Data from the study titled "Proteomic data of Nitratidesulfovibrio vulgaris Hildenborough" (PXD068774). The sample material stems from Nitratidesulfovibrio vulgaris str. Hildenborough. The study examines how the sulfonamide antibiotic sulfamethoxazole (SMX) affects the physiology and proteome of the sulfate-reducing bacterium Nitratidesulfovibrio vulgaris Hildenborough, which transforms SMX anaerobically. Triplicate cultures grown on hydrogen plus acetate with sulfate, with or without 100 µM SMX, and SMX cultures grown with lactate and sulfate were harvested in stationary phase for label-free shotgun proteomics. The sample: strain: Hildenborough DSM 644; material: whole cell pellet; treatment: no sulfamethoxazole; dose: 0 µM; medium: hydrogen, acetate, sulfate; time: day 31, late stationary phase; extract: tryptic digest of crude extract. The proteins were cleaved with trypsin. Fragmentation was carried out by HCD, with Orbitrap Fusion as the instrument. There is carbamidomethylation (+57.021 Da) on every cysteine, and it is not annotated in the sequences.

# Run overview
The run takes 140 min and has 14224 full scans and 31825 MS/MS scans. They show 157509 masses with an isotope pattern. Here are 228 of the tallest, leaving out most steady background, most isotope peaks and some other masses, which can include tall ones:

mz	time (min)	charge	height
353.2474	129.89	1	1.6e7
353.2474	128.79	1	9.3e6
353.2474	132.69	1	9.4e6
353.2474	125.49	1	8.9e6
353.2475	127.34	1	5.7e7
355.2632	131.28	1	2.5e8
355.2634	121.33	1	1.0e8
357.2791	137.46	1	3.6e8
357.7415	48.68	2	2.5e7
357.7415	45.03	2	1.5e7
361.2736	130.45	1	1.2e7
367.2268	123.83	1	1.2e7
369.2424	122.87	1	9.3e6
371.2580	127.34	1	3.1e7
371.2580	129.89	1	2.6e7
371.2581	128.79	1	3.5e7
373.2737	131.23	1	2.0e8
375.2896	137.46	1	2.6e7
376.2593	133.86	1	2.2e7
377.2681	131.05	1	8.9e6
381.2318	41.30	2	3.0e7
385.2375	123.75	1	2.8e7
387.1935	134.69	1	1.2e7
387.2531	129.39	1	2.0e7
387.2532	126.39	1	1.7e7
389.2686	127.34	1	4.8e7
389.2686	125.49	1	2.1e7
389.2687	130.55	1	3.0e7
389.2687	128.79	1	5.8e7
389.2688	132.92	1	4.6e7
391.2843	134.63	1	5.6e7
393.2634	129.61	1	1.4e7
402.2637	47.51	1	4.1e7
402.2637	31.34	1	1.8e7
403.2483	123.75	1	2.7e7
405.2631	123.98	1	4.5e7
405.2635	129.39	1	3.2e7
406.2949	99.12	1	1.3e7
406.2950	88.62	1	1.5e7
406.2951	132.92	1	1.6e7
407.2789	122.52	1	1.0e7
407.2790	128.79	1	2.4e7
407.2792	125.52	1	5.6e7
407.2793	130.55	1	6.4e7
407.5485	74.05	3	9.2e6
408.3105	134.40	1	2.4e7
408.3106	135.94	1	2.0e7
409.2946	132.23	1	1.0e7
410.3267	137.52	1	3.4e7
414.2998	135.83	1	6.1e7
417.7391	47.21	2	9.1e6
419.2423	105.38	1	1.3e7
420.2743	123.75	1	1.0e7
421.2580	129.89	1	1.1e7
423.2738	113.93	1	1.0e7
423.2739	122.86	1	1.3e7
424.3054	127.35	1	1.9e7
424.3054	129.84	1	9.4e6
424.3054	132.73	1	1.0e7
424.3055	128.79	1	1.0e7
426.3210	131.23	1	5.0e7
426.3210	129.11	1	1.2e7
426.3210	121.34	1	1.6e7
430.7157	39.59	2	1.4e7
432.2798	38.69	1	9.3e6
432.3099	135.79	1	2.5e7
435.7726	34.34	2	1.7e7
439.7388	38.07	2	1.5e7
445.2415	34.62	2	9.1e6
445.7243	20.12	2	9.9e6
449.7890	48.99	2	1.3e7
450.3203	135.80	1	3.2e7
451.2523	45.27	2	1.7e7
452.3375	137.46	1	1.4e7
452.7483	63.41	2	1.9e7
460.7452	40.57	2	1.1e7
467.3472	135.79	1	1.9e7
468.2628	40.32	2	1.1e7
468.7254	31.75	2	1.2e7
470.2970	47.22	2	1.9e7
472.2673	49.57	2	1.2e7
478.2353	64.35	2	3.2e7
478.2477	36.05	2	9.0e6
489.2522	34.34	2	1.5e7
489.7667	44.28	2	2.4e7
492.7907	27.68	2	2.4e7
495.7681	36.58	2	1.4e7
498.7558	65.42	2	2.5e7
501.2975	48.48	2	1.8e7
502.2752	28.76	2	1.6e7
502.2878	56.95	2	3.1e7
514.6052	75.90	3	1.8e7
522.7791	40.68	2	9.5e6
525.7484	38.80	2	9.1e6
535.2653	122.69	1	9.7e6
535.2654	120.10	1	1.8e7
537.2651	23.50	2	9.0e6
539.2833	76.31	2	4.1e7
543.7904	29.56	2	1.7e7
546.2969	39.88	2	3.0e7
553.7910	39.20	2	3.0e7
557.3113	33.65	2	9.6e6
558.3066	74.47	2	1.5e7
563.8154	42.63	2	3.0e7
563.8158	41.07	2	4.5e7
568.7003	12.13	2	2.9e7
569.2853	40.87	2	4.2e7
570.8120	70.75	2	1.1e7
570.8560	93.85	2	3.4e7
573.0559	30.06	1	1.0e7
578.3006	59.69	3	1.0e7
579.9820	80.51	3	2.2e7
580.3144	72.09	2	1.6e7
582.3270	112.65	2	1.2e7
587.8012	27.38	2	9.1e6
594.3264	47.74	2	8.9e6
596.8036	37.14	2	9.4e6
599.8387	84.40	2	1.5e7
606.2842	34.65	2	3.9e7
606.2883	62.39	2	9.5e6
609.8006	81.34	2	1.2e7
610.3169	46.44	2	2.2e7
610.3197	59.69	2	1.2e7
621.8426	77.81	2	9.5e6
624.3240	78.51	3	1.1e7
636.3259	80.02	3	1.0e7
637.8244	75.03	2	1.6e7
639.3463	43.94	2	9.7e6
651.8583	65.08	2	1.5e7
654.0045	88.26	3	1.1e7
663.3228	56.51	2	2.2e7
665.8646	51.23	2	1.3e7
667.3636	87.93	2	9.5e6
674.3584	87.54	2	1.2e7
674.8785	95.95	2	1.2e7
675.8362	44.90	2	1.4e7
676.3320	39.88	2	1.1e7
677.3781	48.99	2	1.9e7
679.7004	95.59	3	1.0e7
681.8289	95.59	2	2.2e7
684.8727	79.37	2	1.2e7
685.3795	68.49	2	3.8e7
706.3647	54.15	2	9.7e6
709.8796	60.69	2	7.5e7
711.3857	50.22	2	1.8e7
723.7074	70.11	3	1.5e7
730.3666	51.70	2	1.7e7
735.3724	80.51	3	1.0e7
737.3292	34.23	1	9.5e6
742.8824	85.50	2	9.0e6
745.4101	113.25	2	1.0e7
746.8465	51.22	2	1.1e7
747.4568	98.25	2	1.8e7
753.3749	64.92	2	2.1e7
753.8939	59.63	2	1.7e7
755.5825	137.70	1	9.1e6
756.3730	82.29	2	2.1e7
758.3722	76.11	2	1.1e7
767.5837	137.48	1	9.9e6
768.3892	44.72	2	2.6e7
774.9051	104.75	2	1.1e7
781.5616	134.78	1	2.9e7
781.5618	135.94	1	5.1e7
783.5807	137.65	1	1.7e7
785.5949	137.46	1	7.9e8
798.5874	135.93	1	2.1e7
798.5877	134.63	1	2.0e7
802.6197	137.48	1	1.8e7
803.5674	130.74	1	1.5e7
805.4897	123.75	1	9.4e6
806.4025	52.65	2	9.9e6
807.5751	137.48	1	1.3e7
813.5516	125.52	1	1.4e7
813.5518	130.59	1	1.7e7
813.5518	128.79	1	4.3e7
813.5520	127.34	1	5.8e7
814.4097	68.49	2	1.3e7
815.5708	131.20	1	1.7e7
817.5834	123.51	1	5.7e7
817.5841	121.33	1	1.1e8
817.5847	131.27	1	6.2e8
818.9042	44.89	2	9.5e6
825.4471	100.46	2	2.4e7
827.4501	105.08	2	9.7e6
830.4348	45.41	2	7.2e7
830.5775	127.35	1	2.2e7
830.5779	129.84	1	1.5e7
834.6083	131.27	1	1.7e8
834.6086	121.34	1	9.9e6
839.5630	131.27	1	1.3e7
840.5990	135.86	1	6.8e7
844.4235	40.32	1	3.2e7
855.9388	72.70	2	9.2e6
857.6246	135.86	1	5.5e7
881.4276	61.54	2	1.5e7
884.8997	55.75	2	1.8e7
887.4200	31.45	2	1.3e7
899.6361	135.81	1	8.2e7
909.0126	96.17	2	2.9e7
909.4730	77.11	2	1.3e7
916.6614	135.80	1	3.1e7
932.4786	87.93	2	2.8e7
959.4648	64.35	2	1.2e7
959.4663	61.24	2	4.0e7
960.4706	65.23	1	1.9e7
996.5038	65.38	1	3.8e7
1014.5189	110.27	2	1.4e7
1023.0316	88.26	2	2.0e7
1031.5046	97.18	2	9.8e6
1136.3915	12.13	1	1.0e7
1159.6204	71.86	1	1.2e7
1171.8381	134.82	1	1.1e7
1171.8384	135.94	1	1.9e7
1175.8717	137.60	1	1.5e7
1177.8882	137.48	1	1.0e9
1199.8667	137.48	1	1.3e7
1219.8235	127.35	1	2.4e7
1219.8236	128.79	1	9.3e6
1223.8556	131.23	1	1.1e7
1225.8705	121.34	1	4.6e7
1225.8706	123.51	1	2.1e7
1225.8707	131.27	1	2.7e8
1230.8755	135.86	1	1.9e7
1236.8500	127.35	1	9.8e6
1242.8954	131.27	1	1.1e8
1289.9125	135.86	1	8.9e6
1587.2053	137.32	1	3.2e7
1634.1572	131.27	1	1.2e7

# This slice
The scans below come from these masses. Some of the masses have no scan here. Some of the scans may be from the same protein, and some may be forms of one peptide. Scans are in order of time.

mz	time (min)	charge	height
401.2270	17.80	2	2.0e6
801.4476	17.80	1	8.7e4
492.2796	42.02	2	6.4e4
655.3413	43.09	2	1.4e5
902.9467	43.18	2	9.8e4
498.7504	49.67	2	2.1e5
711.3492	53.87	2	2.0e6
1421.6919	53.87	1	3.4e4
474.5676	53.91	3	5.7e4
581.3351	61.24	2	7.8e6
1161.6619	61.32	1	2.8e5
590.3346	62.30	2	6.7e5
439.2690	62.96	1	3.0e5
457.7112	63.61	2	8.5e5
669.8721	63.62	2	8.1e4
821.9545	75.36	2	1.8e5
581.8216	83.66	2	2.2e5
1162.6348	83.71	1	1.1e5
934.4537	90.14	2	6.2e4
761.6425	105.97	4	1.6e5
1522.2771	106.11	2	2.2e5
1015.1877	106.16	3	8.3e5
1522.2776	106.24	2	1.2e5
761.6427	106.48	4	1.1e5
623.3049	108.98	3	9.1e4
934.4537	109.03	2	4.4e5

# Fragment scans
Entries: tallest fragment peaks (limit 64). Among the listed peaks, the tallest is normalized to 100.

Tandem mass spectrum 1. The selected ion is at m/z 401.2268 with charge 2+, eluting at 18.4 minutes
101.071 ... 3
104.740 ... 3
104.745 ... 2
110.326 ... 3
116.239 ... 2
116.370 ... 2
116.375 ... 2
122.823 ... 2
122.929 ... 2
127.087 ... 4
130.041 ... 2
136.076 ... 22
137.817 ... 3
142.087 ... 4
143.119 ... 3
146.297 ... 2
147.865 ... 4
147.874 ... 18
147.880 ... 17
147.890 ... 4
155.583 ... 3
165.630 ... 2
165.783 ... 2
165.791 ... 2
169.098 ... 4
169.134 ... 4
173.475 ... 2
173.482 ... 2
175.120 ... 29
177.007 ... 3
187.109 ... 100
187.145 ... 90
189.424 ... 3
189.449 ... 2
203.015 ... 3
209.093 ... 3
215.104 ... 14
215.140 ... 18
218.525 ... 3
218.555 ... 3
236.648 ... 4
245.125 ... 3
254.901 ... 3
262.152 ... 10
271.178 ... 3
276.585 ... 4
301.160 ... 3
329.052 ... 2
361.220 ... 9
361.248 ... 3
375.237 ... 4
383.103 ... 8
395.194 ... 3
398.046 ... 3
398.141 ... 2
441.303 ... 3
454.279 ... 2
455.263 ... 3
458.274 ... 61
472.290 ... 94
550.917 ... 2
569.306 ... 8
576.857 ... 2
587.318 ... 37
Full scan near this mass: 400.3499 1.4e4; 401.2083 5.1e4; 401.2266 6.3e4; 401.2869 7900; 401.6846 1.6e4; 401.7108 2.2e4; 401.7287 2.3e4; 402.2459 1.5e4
Possible sequences: {"TLEPVSR": 0.98}
From: Ferrous iron transport protein B (feoB, Q728N2)
What each peak is: 187.145 (a2), 458.274 (y4), 587.318 (y5), 175.120 (y1), 215.140 (b2), 262.152 (y2), 361.220 (y3), 569.306 (y5-H2O), 245.125 (y2-NH3)

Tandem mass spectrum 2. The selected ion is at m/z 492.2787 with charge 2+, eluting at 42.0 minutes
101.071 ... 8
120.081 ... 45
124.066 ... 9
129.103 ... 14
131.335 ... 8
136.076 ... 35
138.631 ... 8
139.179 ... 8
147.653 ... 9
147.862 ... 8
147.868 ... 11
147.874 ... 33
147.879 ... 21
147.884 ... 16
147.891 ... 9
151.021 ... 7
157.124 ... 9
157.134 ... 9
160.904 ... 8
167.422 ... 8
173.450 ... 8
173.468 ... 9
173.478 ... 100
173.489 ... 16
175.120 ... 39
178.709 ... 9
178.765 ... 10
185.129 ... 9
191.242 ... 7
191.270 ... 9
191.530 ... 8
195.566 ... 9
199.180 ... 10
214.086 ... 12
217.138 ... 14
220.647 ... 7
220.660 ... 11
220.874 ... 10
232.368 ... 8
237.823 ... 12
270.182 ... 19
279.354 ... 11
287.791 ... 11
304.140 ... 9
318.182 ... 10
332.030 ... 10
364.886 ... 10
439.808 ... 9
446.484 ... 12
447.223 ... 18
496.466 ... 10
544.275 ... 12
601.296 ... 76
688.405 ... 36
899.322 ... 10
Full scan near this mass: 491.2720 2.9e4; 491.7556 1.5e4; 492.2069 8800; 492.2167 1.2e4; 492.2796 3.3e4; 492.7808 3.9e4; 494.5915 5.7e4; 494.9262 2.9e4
Possible sequences: {"VGLIGPN[Deamidated]GAGK": 0.30, "VGLLGPN[Deamidated]GAGK": 0.30, "another sequence or form": 0.40}
Mass alone cannot separate the I and L versions.
From: ATP-binding protein Uup (uup, Q72AL3), if the peptide is right
What each peak is (best match): 601.296 (y7), 270.182 (b3), 447.223 (y5), 129.103 (a2), 544.275 (y6)

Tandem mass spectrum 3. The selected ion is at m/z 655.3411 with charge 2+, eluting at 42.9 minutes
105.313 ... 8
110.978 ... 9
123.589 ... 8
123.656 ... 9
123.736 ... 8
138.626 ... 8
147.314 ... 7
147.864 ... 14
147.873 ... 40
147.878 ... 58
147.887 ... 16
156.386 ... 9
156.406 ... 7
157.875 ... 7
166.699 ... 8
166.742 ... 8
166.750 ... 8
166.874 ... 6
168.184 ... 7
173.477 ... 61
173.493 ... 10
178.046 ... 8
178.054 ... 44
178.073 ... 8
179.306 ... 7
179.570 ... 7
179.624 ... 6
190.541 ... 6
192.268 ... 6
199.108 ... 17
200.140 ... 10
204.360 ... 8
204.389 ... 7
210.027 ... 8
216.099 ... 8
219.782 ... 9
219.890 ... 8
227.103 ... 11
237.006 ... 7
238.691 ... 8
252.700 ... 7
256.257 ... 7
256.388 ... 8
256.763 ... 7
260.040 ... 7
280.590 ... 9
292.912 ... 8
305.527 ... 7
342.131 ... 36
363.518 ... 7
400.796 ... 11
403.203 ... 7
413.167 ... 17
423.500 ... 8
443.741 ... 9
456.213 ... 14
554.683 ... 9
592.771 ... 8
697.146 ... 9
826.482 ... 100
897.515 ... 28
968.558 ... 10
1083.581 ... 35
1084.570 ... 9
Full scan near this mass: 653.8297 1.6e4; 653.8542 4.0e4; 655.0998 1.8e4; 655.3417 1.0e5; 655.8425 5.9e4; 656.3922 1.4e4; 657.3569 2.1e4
Possible sequences: {"PEDAAPLAEQIR": 0.70, "another sequence or form": 0.30}
From: Ferrous iron transport protein B (feoB, Q728N2), if the peptide is right
What each peak is: 826.482 (y7), 342.131 (b3), 1083.581 (y10), 897.515 (y8), 413.167 (b4), 199.108 (a2), 227.103 (b2), 968.558 (y9)

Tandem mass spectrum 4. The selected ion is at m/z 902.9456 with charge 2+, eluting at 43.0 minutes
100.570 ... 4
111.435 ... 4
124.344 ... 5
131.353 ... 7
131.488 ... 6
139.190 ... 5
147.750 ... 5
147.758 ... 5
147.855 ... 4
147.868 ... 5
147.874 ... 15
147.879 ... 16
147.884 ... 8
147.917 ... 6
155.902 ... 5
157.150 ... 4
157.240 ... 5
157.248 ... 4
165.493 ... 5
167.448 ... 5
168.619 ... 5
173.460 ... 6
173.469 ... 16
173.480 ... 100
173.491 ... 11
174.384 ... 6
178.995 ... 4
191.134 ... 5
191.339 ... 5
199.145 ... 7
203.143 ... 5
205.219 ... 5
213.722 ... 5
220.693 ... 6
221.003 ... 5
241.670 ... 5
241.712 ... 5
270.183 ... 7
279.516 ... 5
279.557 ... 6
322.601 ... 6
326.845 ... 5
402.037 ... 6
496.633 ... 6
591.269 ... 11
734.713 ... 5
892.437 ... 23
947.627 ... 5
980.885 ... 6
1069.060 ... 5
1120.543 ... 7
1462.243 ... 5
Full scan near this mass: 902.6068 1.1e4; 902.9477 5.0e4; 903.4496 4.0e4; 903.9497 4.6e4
Possible sequences: {"VVAATNEDLSTLCAQGR": 0.90}
From: Sigma-54 dependent transcriptional regulator (DVU_0619, Q72EF9)
What each peak is: 892.437 (y8), 591.269 (y5), 199.145 (b2), 1120.543 (y10), 270.183 (b3)

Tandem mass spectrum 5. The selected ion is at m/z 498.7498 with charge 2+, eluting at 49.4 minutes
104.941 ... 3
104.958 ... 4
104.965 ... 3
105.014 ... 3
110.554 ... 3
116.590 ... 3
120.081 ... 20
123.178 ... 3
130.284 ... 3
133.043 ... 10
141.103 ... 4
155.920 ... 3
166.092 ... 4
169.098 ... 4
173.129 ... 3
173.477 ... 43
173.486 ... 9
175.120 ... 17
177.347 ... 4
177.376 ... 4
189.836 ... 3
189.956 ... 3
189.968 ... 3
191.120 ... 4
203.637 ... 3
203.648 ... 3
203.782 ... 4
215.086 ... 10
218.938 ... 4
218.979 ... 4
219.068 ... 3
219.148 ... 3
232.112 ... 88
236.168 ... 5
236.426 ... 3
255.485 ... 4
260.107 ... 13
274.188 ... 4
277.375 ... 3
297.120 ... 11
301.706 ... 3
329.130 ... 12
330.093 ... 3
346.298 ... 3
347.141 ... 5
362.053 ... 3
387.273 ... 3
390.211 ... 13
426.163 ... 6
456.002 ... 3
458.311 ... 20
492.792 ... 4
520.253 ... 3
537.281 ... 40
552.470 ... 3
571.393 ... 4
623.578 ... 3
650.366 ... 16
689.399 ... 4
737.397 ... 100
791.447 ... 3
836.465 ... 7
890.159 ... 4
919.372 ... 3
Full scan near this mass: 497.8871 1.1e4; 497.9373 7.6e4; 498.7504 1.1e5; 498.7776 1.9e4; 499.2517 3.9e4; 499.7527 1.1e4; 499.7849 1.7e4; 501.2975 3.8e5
Possible sequences: {"CVSIFGSAR": 0.99}
From: Cytokinin riboside 5'-monophosphate phosphoribohydrolase (DVU_1529, Q72BV5)
What each peak is: 737.397 (y7), 232.112 (a2), 537.281 (y5), 120.081 (F immonium), 175.120 (y1), 650.366 (y6), 390.211 (y4), 260.107 (b2), 329.130 (b3-H2O), 133.043 (a1), 836.465 (y8), 347.141 (b3), 520.253 (y5-NH3)

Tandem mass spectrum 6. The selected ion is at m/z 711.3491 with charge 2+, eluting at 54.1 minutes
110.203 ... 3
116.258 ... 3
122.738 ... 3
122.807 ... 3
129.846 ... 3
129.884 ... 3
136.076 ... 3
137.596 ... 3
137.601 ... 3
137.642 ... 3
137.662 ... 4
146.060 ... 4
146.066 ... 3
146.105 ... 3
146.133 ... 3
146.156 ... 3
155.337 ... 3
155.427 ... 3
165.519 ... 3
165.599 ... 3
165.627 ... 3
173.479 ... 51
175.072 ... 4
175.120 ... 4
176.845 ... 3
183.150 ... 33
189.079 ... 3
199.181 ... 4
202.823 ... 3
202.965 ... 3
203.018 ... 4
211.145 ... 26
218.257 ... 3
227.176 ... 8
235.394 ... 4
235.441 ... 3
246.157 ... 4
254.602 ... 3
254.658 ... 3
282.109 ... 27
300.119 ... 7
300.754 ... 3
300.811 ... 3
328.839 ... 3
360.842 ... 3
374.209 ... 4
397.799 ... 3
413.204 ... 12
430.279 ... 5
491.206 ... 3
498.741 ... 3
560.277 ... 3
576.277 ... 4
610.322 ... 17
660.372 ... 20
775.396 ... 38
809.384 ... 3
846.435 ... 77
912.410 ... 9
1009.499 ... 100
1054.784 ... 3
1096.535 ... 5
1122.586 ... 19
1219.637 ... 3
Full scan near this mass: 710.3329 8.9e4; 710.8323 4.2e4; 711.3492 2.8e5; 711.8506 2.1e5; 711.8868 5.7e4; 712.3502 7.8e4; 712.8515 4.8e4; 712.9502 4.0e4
Possible sequences: {"DSPLYADTEAIAR": 0.99}
From: Cytokinin riboside 5'-monophosphate phosphoribohydrolase (DVU_1529, Q72BV5)
What each peak is: 1009.499 (y9), 846.435 (y8), 775.396 (y7), 183.150 (internal PL-CO), 282.109 (b3-H2O), 211.145 (internal PL), 660.372 (y6), 1122.586 (y10), 610.322 (y11++), 413.204 (b4), 300.119 (b3), 430.279 (y4), 175.120 (y1), 374.209 (internal PLY), 246.157 (y2), 175.072 (a2), 1219.637 (y11), 136.076 (Y immonium), 560.277 (internal PLYAD)

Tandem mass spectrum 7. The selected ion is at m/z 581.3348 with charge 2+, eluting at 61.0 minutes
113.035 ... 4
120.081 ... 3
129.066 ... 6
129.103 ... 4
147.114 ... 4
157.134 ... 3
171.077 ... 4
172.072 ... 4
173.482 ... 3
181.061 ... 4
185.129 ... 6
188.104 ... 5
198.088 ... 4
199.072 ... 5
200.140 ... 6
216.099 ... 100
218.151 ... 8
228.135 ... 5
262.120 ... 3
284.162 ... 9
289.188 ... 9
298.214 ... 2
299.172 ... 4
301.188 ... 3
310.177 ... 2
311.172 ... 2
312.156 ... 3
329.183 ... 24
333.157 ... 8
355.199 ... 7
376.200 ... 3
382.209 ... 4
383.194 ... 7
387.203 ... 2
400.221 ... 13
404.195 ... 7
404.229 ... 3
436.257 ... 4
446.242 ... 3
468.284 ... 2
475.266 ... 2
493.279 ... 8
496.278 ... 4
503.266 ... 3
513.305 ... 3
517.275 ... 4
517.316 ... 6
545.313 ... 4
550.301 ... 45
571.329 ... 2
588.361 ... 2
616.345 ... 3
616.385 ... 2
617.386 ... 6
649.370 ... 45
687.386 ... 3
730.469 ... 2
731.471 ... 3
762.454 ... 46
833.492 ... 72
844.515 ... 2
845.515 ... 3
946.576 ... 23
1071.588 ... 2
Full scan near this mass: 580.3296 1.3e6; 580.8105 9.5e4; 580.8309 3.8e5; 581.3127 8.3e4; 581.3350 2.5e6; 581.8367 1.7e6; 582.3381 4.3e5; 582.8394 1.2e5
Possible sequences: {"TNIALVGGFAAK": 0.99}
From: Ferrous iron transport protein B (feoB, Q728N2)
What each peak is: 216.099 (b2), 833.492 (y9), 762.454 (y8), 550.301 (y6), 649.370 (y7), 329.183 (b3), 946.576 (y10), 400.221 (b4), 289.188 (y3), 493.279 (y5), 333.157 (internal GGFA), 218.151 (y2), 383.194 (b4-NH3), 200.140 (y2-H2O), 185.129 (internal IA), 188.104 (a2), 228.135 (internal NI), 199.072 (b2-NH3), 147.114 (y1), 496.278 (b5-NH3), 299.172 (internal NIA), 129.103 (y1-H2O), 382.209 (b4-H2O), 436.257 (y4), 198.088 (b2-H2O), 312.156 (b3-NH3), 513.305 (b5), 301.188 (a3), 262.120 (internal GGF), 120.081 (F immonium), 157.134 (internal IA-CO), 298.214 (internal IAL), 311.172 (b3-H2O)

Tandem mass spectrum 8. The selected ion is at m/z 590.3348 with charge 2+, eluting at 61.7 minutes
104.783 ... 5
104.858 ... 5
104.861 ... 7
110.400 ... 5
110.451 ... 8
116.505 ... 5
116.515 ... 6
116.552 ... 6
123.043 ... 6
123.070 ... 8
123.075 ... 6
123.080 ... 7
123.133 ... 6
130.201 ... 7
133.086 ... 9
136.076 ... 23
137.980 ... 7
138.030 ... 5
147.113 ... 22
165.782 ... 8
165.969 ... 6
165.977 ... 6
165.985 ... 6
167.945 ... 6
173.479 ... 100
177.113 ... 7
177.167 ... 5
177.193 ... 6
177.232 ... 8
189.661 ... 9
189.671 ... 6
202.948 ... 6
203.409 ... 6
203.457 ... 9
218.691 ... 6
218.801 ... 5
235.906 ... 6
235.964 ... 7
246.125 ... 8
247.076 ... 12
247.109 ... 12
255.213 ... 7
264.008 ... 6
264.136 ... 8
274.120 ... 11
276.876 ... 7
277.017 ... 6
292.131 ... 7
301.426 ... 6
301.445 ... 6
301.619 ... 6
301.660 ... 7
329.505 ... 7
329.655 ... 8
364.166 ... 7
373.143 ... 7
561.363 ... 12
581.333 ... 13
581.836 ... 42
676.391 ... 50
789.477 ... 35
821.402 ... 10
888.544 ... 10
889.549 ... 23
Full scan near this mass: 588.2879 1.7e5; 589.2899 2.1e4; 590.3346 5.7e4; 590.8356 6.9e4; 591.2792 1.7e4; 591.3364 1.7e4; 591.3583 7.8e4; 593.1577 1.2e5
Possible sequences: {"QYVIDTLSIK": 0.99}
From: Cytokinin riboside 5'-monophosphate phosphoribohydrolase (DVU_1529, Q72BV5)
What each peak is: 676.391 (y6), 789.477 (y7), 136.076 (Y immonium), 147.113 (y1), 581.333 (parent-H2O++), 561.363 (y5), 274.120 (b2-H2O), 888.544 (y8), 264.136 (a2), 292.131 (b2)

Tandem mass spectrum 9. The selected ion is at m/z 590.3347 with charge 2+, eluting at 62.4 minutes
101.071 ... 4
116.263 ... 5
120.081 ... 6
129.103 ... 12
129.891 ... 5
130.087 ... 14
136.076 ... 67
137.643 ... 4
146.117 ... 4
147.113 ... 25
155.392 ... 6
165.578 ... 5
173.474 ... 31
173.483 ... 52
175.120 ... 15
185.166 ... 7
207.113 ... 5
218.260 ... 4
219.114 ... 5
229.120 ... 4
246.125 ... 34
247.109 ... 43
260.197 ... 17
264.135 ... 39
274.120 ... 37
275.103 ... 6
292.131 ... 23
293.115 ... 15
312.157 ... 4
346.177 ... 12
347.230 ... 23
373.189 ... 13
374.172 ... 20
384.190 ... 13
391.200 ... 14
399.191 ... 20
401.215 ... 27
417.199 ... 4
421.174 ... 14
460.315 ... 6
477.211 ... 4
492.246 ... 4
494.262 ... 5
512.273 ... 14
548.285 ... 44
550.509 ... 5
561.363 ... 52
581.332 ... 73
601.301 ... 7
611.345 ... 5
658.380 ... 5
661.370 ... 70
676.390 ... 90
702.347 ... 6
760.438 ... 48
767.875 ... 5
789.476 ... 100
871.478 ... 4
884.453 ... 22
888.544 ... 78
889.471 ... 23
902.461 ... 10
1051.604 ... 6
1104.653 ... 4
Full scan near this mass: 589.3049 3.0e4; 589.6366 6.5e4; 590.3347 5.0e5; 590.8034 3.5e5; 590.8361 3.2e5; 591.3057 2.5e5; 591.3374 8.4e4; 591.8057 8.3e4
Same precursor as scan 8. Recurring here: that scan's b2, y1, y5, y6, y7 and y8.
Possible sequences: {"QYVIDTLSIK": 0.99}
From: Cytokinin riboside 5'-monophosphate phosphoribohydrolase (DVU_1529, Q72BV5)
What each peak is: 789.476 (y7), 676.390 (y6), 888.544 (y8), 581.332 (parent-H2O++), 136.076 (Y immonium), 561.363 (y5), 264.135 (a2), 274.120 (b2-H2O), 147.113 (y1), 292.131 (b2), 347.230 (y3), 374.172 (b3-NH3), 260.197 (y2), 130.087 (y1-NH3), 391.200 (b3), 373.189 (b3-H2O), 129.103 (y1-H2O), 902.461 (b8-H2O), 601.301 (b5-H2O), 1051.604 (y9), 460.315 (y4), 275.103 (b2-NH3), 702.347 (b6-H2O), 658.380 (y6-H2O), 417.199 (internal DTLS), 229.120 (internal ID), 101.071 (a1)
Probable second peptide in the scan: AGYEVLFPER, charge 2, m/z 590.80; its peaks: 175.120 (y1), 401.215 (y3), 421.174 (b4), 548.285 (y4), 661.370 (y5), 760.438 (y6)

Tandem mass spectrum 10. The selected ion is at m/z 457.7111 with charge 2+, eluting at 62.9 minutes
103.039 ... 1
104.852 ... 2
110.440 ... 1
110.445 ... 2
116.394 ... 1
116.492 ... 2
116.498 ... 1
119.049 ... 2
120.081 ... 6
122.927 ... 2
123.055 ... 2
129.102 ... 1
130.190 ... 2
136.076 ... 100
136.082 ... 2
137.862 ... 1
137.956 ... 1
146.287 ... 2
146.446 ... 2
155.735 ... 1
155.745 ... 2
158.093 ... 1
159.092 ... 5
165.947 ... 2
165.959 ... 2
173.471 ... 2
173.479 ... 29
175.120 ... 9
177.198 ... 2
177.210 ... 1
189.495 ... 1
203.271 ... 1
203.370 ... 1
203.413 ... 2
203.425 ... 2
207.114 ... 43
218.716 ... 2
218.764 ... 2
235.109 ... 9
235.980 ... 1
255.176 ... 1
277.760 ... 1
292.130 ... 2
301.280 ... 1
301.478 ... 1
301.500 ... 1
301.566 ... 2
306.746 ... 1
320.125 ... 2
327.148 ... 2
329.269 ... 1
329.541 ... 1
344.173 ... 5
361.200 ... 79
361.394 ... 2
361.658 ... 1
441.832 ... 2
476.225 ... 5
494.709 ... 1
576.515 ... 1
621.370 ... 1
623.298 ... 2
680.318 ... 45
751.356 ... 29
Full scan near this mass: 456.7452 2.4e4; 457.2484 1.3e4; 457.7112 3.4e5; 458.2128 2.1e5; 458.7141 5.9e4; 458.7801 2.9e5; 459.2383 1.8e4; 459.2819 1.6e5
Possible sequences: {"YAGFDWR": 0.99}
From: Ferrous iron transport protein B (feoB, Q728N2)
What each peak is: 136.076 (Y immonium), 361.200 (y2), 680.318 (y5), 207.114 (a2), 751.356 (y6), 235.109 (b2), 175.120 (y1), 120.081 (F immonium), 159.092 (W immonium), 344.173 (y2-NH3), 476.225 (y3), 292.130 (b3), 320.125 (internal GFD), 623.298 (y4), 158.093 (y1-NH3)

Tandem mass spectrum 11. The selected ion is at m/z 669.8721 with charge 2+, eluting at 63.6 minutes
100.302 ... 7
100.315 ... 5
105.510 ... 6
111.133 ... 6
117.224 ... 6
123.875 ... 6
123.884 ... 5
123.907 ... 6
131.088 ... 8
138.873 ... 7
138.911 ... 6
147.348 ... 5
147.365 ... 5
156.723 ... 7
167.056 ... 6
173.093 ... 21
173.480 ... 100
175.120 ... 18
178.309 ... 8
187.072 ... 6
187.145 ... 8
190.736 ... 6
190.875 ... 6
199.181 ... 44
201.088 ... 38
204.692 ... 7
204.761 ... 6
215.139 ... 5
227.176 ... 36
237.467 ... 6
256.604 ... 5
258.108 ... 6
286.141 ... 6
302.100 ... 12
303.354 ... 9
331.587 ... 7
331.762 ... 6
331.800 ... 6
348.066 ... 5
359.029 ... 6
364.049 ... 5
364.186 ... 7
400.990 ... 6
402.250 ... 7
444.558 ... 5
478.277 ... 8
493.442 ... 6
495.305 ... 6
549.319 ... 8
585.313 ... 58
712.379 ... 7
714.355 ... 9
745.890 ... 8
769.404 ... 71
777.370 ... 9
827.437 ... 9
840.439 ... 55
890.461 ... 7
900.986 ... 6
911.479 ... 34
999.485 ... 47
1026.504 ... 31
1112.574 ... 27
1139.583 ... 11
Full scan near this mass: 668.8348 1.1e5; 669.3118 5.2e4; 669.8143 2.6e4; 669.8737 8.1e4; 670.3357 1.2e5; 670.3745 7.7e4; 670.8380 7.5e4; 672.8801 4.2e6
Possible sequences: {"ILLGDLEPQQGR": 0.99}
From: ATP-binding protein Uup (uup, Q72AL3)
What each peak is: 585.313 (y5), 999.485 (y9), 199.181 (a2), 227.176 (b2), 1112.574 (y10), 175.120 (y1), 714.355 (y6), 827.437 (y7), 286.141 (internal LGD)
Probable second peptide in the scan: AELDAAGYAFGVR, charge 2, m/z 670.34; its peaks: 201.088 (b2), 478.277 (y4), 549.319 (y5), 712.379 (y6), 769.404 (y7), 840.439 (y8), 911.479 (y9), 1026.504 (y10), 1139.583 (y11)

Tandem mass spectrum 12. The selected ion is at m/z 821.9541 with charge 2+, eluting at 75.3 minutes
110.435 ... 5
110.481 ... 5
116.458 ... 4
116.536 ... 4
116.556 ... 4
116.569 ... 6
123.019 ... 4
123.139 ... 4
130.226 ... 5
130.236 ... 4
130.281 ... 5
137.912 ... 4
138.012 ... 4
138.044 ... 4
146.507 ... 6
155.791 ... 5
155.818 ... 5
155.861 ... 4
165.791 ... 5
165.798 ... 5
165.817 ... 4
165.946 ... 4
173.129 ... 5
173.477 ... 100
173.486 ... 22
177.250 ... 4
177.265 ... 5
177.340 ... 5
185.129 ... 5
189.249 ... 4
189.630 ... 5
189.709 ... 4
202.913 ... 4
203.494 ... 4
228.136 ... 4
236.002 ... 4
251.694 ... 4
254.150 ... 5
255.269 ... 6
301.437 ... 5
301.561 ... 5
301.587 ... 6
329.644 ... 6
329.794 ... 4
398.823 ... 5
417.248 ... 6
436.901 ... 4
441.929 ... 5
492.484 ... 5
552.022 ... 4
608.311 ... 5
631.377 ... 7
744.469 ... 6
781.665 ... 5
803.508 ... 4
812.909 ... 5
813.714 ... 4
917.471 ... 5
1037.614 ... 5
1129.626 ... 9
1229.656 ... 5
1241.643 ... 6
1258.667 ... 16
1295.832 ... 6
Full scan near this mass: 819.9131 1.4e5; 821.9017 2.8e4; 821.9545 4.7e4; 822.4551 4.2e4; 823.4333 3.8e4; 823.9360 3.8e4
Possible sequences: {"LASLEEQQLTLLER": 0.90}
From: ATP-binding protein Uup (uup, Q72AL3)
What each peak is: 1258.667 (y10), 1129.626 (y9), 631.377 (y5), 744.469 (y6), 1241.643 (y10-NH3), 417.248 (y3), 254.150 (b3-H2O), 185.129 (b2)

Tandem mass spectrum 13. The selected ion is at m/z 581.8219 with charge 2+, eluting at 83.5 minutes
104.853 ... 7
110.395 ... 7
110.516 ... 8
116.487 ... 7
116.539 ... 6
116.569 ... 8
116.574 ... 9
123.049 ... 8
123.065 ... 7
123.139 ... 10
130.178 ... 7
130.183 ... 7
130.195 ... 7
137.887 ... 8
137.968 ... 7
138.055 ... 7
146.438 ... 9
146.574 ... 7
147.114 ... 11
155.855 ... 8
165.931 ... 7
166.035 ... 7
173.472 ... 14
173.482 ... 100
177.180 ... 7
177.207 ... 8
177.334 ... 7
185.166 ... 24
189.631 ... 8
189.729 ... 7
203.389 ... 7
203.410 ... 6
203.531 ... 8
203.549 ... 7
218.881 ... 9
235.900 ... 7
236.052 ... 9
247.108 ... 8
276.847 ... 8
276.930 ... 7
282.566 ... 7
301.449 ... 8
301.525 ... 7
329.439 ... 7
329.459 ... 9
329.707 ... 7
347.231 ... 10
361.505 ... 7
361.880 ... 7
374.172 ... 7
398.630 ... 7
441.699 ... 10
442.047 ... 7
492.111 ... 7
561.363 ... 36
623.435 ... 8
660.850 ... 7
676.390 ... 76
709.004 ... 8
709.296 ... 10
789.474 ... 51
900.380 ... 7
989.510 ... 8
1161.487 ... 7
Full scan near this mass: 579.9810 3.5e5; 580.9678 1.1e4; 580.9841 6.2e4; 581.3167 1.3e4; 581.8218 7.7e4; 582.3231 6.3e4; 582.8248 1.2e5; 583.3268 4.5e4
Against scan 9, the neutral mass is about 17.03 Da lighter. The peaks in common include scan 9's y1, y3, y5, y6 and y7. Moved by the same mass: scan 9's b3 to 374.172.
Possible sequences: {"[Gln->pyro-Glu]-QYVIDTLSIK": 0.99}
From: Cytokinin riboside 5'-monophosphate phosphoribohydrolase (DVU_1529, Q72BV5)
What each peak is: 676.390 (y6), 789.474 (y7), 561.363 (y5), 147.114 (y1), 347.231 (y3), 247.108 (a2), 374.172 (b3)

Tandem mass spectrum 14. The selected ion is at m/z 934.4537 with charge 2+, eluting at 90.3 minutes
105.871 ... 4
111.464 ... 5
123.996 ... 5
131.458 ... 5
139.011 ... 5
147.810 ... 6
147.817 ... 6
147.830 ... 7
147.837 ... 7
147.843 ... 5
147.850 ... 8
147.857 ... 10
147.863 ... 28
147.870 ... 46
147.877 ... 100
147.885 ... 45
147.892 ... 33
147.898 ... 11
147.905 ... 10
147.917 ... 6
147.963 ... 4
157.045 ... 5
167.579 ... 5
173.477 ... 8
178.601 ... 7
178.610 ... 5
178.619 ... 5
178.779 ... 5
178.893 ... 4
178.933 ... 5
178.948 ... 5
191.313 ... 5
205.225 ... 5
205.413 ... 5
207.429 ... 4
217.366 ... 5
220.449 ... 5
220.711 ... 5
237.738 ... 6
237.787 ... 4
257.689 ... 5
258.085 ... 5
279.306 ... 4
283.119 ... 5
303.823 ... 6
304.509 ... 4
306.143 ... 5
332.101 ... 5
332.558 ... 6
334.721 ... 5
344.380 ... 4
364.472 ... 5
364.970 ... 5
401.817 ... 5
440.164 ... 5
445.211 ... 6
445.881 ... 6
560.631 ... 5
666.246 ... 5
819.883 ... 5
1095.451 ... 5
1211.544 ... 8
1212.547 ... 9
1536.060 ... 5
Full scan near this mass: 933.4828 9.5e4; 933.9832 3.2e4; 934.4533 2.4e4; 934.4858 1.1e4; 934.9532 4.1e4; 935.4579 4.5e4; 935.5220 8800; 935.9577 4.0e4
Possible sequences: {"IMAELVDGFDTLSDVDK": 0.60, "another sequence or form": 0.40}
From: Cytokinin riboside 5'-monophosphate phosphoribohydrolase (DVU_1529, Q72BV5), if the peptide is right
What each peak is: 1212.547 (y11 isotope), 1211.544 (y11), 445.211 (b4)

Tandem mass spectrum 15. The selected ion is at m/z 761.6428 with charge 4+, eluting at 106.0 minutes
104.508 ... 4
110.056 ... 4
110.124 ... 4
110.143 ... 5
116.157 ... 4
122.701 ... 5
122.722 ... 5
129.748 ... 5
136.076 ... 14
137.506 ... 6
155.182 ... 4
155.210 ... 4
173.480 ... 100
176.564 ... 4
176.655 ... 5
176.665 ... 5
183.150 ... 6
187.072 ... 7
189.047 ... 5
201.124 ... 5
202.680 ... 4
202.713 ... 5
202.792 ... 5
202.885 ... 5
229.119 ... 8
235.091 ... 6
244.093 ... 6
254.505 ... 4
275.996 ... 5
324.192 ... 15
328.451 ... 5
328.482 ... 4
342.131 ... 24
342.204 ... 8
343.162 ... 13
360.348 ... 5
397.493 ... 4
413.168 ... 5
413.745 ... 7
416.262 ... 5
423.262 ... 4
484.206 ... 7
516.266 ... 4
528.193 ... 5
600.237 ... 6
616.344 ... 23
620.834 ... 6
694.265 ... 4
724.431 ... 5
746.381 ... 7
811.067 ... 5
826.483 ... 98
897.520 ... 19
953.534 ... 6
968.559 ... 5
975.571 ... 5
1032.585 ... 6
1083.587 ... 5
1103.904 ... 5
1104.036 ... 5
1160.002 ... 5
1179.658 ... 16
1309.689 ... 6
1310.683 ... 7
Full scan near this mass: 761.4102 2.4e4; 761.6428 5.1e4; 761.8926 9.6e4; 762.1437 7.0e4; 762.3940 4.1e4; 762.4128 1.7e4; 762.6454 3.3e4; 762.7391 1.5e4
Possible sequences: {"EVIVSTLGTAYSLGEVDPEDAAPLAEQIR": 0.90}
From: Ferrous iron transport protein B (feoB, Q728N2)
What each peak is: 826.483 (y7), 342.131 (internal DPE), 616.344 (y5), 897.520 (y8), 324.192 (b3-H2O), 136.076 (Y immonium), 342.204 (b3), 229.119 (b2), 1310.683 (y12 isotope), 413.745 (y7++), 484.206 (internal PEDAA), 1309.689 (y12), 953.534 (b10-H2O), 1083.587 (y10), 968.559 (y9), 413.168 (internal PEDA), 724.431 (b7-H2O), 416.262 (y3), 201.124 (a2), 423.262 (b4-H2O)
Probable second peptide in the scan: NEVFGPVVAVFSTR, charge 2, m/z 761.41; its peaks: 244.093 (b2), 343.162 (b3), 975.571 (y9), 1032.585 (y10), 1179.658 (y11)

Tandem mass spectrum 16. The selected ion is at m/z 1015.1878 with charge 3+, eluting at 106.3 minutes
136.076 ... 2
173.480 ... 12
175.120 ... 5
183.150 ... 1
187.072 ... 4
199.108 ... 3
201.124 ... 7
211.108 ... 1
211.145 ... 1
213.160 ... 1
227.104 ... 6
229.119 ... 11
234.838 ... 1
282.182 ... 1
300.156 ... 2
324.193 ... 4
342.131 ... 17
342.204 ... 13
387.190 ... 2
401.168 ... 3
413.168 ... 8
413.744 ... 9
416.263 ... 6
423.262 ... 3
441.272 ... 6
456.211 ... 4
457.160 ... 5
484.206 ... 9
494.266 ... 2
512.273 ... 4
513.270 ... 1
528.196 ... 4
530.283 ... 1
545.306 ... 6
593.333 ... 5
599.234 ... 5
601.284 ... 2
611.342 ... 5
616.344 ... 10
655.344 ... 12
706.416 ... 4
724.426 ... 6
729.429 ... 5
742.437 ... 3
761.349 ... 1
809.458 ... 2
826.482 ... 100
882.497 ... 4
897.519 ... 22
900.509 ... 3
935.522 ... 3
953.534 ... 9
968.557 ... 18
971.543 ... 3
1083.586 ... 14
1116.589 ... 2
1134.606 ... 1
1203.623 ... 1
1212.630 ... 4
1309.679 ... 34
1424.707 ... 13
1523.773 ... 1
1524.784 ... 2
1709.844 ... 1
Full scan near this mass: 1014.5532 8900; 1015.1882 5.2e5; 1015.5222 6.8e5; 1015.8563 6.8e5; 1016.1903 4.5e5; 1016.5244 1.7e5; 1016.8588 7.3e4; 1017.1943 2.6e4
The same neutral mass as scan 15, in a different charge state and at about the same time. Recurring here: scan 15's y3, y5, y7, y7++, y8, y9, y10 and y12.
Possible sequences: {"EVIVSTLGTAYSLGEVDPEDAAPLAEQIR": 0.99}
From: Ferrous iron transport protein B (feoB, Q728N2)
What each peak is: 826.482 (y7), 1309.679 (y12), 897.519 (y8), 968.557 (y9), 342.131 (internal DPE), 1083.586 (y10), 1424.707 (y13), 342.204 (b3), 655.344 (y12++), 229.119 (b2), 616.344 (y5), 413.744 (y7++), 953.534 (b10-H2O), 484.206 (internal PEDAA), 413.168 (internal PEDA), 201.124 (a2), 545.306 (y4), 416.263 (y3), 441.272 (b4), 227.104 (internal PE), 724.426 (b7-H2O), 457.160 (internal DPED), 175.120 (y1), 611.342 (b6-H2O), 729.429 (y6), 324.193 (b3-H2O), 1212.630 (y11), 187.072 (internal GE), 882.497 (b9-H2O), 401.168 (internal GEVD), 199.108 (internal PE-CO), 900.509 (b9), 423.262 (b4-H2O), 742.437 (b7), 971.543 (b10), 387.190 (internal SLGE), 809.458 (y7-NH3), 1524.784 (y14 isotope), 136.076 (Y immonium), 1116.589 (b11-H2O), 300.156 (internal LGE), 183.150 (internal PL-CO), 213.160 (internal VI), 211.108 (b2-H2O), 211.145 (internal PL), 1134.606 (b11), 1203.623 (b12-H2O), 282.182 (internal APL), 1709.844 (y16), 1523.773 (y14)

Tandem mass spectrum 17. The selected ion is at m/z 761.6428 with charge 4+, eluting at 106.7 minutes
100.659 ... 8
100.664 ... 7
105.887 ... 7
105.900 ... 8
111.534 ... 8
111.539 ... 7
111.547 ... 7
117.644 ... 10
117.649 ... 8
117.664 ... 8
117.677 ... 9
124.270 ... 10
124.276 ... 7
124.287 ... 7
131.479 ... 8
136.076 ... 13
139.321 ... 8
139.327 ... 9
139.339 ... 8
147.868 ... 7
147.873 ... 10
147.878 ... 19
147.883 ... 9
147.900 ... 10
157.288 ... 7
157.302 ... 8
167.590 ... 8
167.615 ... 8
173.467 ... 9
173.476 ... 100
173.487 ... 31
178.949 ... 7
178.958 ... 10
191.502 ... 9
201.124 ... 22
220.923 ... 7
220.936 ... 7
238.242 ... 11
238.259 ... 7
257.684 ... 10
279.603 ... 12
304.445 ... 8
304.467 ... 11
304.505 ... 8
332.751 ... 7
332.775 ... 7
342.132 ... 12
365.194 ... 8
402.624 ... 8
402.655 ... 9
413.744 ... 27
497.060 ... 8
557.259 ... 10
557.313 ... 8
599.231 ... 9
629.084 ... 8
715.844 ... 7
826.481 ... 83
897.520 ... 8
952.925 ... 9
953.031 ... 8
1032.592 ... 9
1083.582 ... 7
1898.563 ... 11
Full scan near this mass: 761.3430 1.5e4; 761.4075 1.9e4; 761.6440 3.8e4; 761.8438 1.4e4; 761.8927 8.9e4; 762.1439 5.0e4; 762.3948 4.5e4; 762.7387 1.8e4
Same precursor as scan 15. The peaks in common include scan 15's y7, y7++, y8 and y10.
Possible sequences: {"EVIVSTLGTAYSLGEVDPEDAAPLAEQIR": 0.60, "another sequence or form": 0.40}
From: Ferrous iron transport protein B (feoB, Q728N2), if the peptide is right
What each peak is: 826.481 (y7), 413.744 (y7++), 201.124 (a2), 136.076 (Y immonium), 342.132 (internal DPE), 897.520 (y8), 1083.582 (y10)

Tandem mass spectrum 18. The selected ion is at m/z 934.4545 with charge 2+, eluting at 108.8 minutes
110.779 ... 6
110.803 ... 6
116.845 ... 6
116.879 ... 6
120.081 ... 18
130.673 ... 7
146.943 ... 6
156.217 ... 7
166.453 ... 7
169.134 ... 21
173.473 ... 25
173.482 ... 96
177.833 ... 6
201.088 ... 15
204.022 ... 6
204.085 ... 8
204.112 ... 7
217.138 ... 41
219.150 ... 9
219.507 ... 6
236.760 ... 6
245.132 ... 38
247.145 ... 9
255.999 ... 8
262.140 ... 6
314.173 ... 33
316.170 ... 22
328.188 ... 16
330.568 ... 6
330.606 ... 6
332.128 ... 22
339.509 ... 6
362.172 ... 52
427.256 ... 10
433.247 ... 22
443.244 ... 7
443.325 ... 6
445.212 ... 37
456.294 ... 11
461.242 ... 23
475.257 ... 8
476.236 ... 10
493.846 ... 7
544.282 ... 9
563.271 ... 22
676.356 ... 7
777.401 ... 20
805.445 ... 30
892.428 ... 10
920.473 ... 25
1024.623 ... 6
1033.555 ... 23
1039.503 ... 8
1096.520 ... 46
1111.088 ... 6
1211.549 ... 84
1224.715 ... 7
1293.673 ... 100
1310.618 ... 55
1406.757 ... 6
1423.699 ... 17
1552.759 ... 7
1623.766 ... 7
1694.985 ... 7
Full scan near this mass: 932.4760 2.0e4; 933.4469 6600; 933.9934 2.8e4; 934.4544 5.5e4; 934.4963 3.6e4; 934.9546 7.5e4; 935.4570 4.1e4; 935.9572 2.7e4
Possible sequences: {"IMAELVDGFDTLSDVDK": 0.99}
From: Cytokinin riboside 5'-monophosphate phosphoribohydrolase (DVU_1529, Q72BV5)
What each peak is: 1211.549 (y11), 1310.618 (y12), 1096.520 (y10), 217.138 (a2), 245.132 (b2), 445.212 (b4), 314.173 (internal AEL), 563.271 (y5), 316.170 (b3), 332.128 (internal MAE), 777.401 (y7), 120.081 (F immonium), 1423.699 (y13), 328.188 (internal LVD), 476.236 (y4), 892.428 (y8), 1039.503 (y9), 1623.766 (y15), 676.356 (y6), 1552.759 (y14), 262.140 (y2)

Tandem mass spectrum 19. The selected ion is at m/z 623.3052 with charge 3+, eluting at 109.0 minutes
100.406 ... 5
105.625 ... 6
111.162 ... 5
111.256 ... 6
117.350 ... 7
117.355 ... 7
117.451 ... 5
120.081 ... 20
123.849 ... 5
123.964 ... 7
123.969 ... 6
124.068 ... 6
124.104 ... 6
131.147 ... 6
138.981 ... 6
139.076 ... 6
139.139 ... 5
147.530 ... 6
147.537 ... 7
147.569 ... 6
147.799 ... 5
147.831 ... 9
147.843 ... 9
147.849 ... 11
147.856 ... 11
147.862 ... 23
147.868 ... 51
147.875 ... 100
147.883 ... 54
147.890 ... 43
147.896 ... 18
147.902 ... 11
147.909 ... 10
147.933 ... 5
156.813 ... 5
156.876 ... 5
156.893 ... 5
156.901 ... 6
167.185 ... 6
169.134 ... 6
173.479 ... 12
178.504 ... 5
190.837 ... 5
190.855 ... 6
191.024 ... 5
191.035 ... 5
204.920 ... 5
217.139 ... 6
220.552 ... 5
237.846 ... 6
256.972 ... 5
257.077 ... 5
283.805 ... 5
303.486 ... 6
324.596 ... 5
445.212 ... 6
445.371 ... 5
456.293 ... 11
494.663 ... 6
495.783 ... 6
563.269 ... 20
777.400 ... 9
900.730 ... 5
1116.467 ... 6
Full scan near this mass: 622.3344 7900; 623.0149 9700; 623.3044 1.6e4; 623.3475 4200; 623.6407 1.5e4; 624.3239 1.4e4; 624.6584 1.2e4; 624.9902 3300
The same neutral mass as scan 18, in a different charge state and at about the same time. The peaks in common include that scan's b4, y5 and y7.
Possible sequences: {"IMAELVDGFDTLSDVDK": 0.60, "another sequence or form": 0.40}
From: Cytokinin riboside 5'-monophosphate phosphoribohydrolase (DVU_1529, Q72BV5), if the peptide is right
What each peak is: 563.269 (y5), 120.081 (F immonium), 777.400 (y7), 445.212 (b4), 217.139 (a2)

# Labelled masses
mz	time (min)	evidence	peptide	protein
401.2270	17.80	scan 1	TLEPVSR	feoB
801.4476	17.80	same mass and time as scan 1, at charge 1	TLEPVSR	feoB
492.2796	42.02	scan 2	VGLIGPN[Deamidated]GAGK (only a guess)	uup, if the peptide is right
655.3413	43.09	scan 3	PEDAAPLAEQIR (uncertain)	feoB, if the peptide is right
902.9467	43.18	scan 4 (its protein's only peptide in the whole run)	VVAATNEDLSTLCAQGR	Sigma-54 dependent transcriptional regulator (Q72EF9) (rests on one peptide)
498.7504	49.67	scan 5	CVSIFGSAR	Cytokinin riboside 5'-monophosphate phosphoribohydrolase (Q72BV5)
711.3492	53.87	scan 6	DSPLYADTEAIAR	Cytokinin riboside 5'-monophosphate phosphoribohydrolase (Q72BV5)
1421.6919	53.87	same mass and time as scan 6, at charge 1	DSPLYADTEAIAR	Cytokinin riboside 5'-monophosphate phosphoribohydrolase (Q72BV5)
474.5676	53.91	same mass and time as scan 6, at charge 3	DSPLYADTEAIAR	Cytokinin riboside 5'-monophosphate phosphoribohydrolase (Q72BV5)
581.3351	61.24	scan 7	TNIALVGGFAAK	feoB
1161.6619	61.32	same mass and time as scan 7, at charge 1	TNIALVGGFAAK	feoB
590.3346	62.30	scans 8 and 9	QYVIDTLSIK	Cytokinin riboside 5'-monophosphate phosphoribohydrolase (Q72BV5)
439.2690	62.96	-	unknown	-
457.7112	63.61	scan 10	YAGFDWR	feoB
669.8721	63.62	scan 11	ILLGDLEPQQGR	uup
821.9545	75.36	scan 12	LASLEEQQLTLLER	uup
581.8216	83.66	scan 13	[Gln->pyro-Glu]-QYVIDTLSIK	Cytokinin riboside 5'-monophosphate phosphoribohydrolase (Q72BV5)
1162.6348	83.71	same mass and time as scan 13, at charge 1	[Gln->pyro-Glu]-QYVIDTLSIK	Cytokinin riboside 5'-monophosphate phosphoribohydrolase (Q72BV5)
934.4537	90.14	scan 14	IMAELVDGFDTLSDVDK (uncertain)	Cytokinin riboside 5'-monophosphate phosphoribohydrolase (Q72BV5), if the peptide is right
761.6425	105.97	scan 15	EVIVSTLGTAYSLGEVDPEDAAPLAEQIR	feoB
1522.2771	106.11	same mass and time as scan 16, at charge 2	EVIVSTLGTAYSLGEVDPEDAAPLAEQIR	feoB
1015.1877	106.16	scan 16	EVIVSTLGTAYSLGEVDPEDAAPLAEQIR	feoB
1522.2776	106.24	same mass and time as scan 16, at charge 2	EVIVSTLGTAYSLGEVDPEDAAPLAEQIR	feoB
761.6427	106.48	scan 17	EVIVSTLGTAYSLGEVDPEDAAPLAEQIR (uncertain)	feoB, if the peptide is right
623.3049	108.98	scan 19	IMAELVDGFDTLSDVDK (uncertain)	Cytokinin riboside 5'-monophosphate phosphoribohydrolase (Q72BV5), if the peptide is right
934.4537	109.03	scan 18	IMAELVDGFDTLSDVDK	Cytokinin riboside 5'-monophosphate phosphoribohydrolase (Q72BV5)

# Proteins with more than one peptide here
- Scans 1, 7, 10, 15 and 16: 4 peptides of Ferrous iron transport protein B (feoB, Q728N2). These scans cover residues 610-664 of its 732 residues. Scans 3 and 17 may belong here too.
- Scans 5, 6, 8, 9, 13 and 18: 4 peptides of Cytokinin riboside 5'-monophosphate phosphoribohydrolase (DVU_1529, Q72BV5). These scans cover residues 6-15, 23-48 and 52-64 of its 218 residues. Scans 14 and 19 may belong here too.
- Scans 11 and 12: 2 peptides of ATP-binding protein Uup (uup, Q72AL3). These scans cover residues 358-369 and 612-625 of its 641 residues. Scan 2 may belong here too.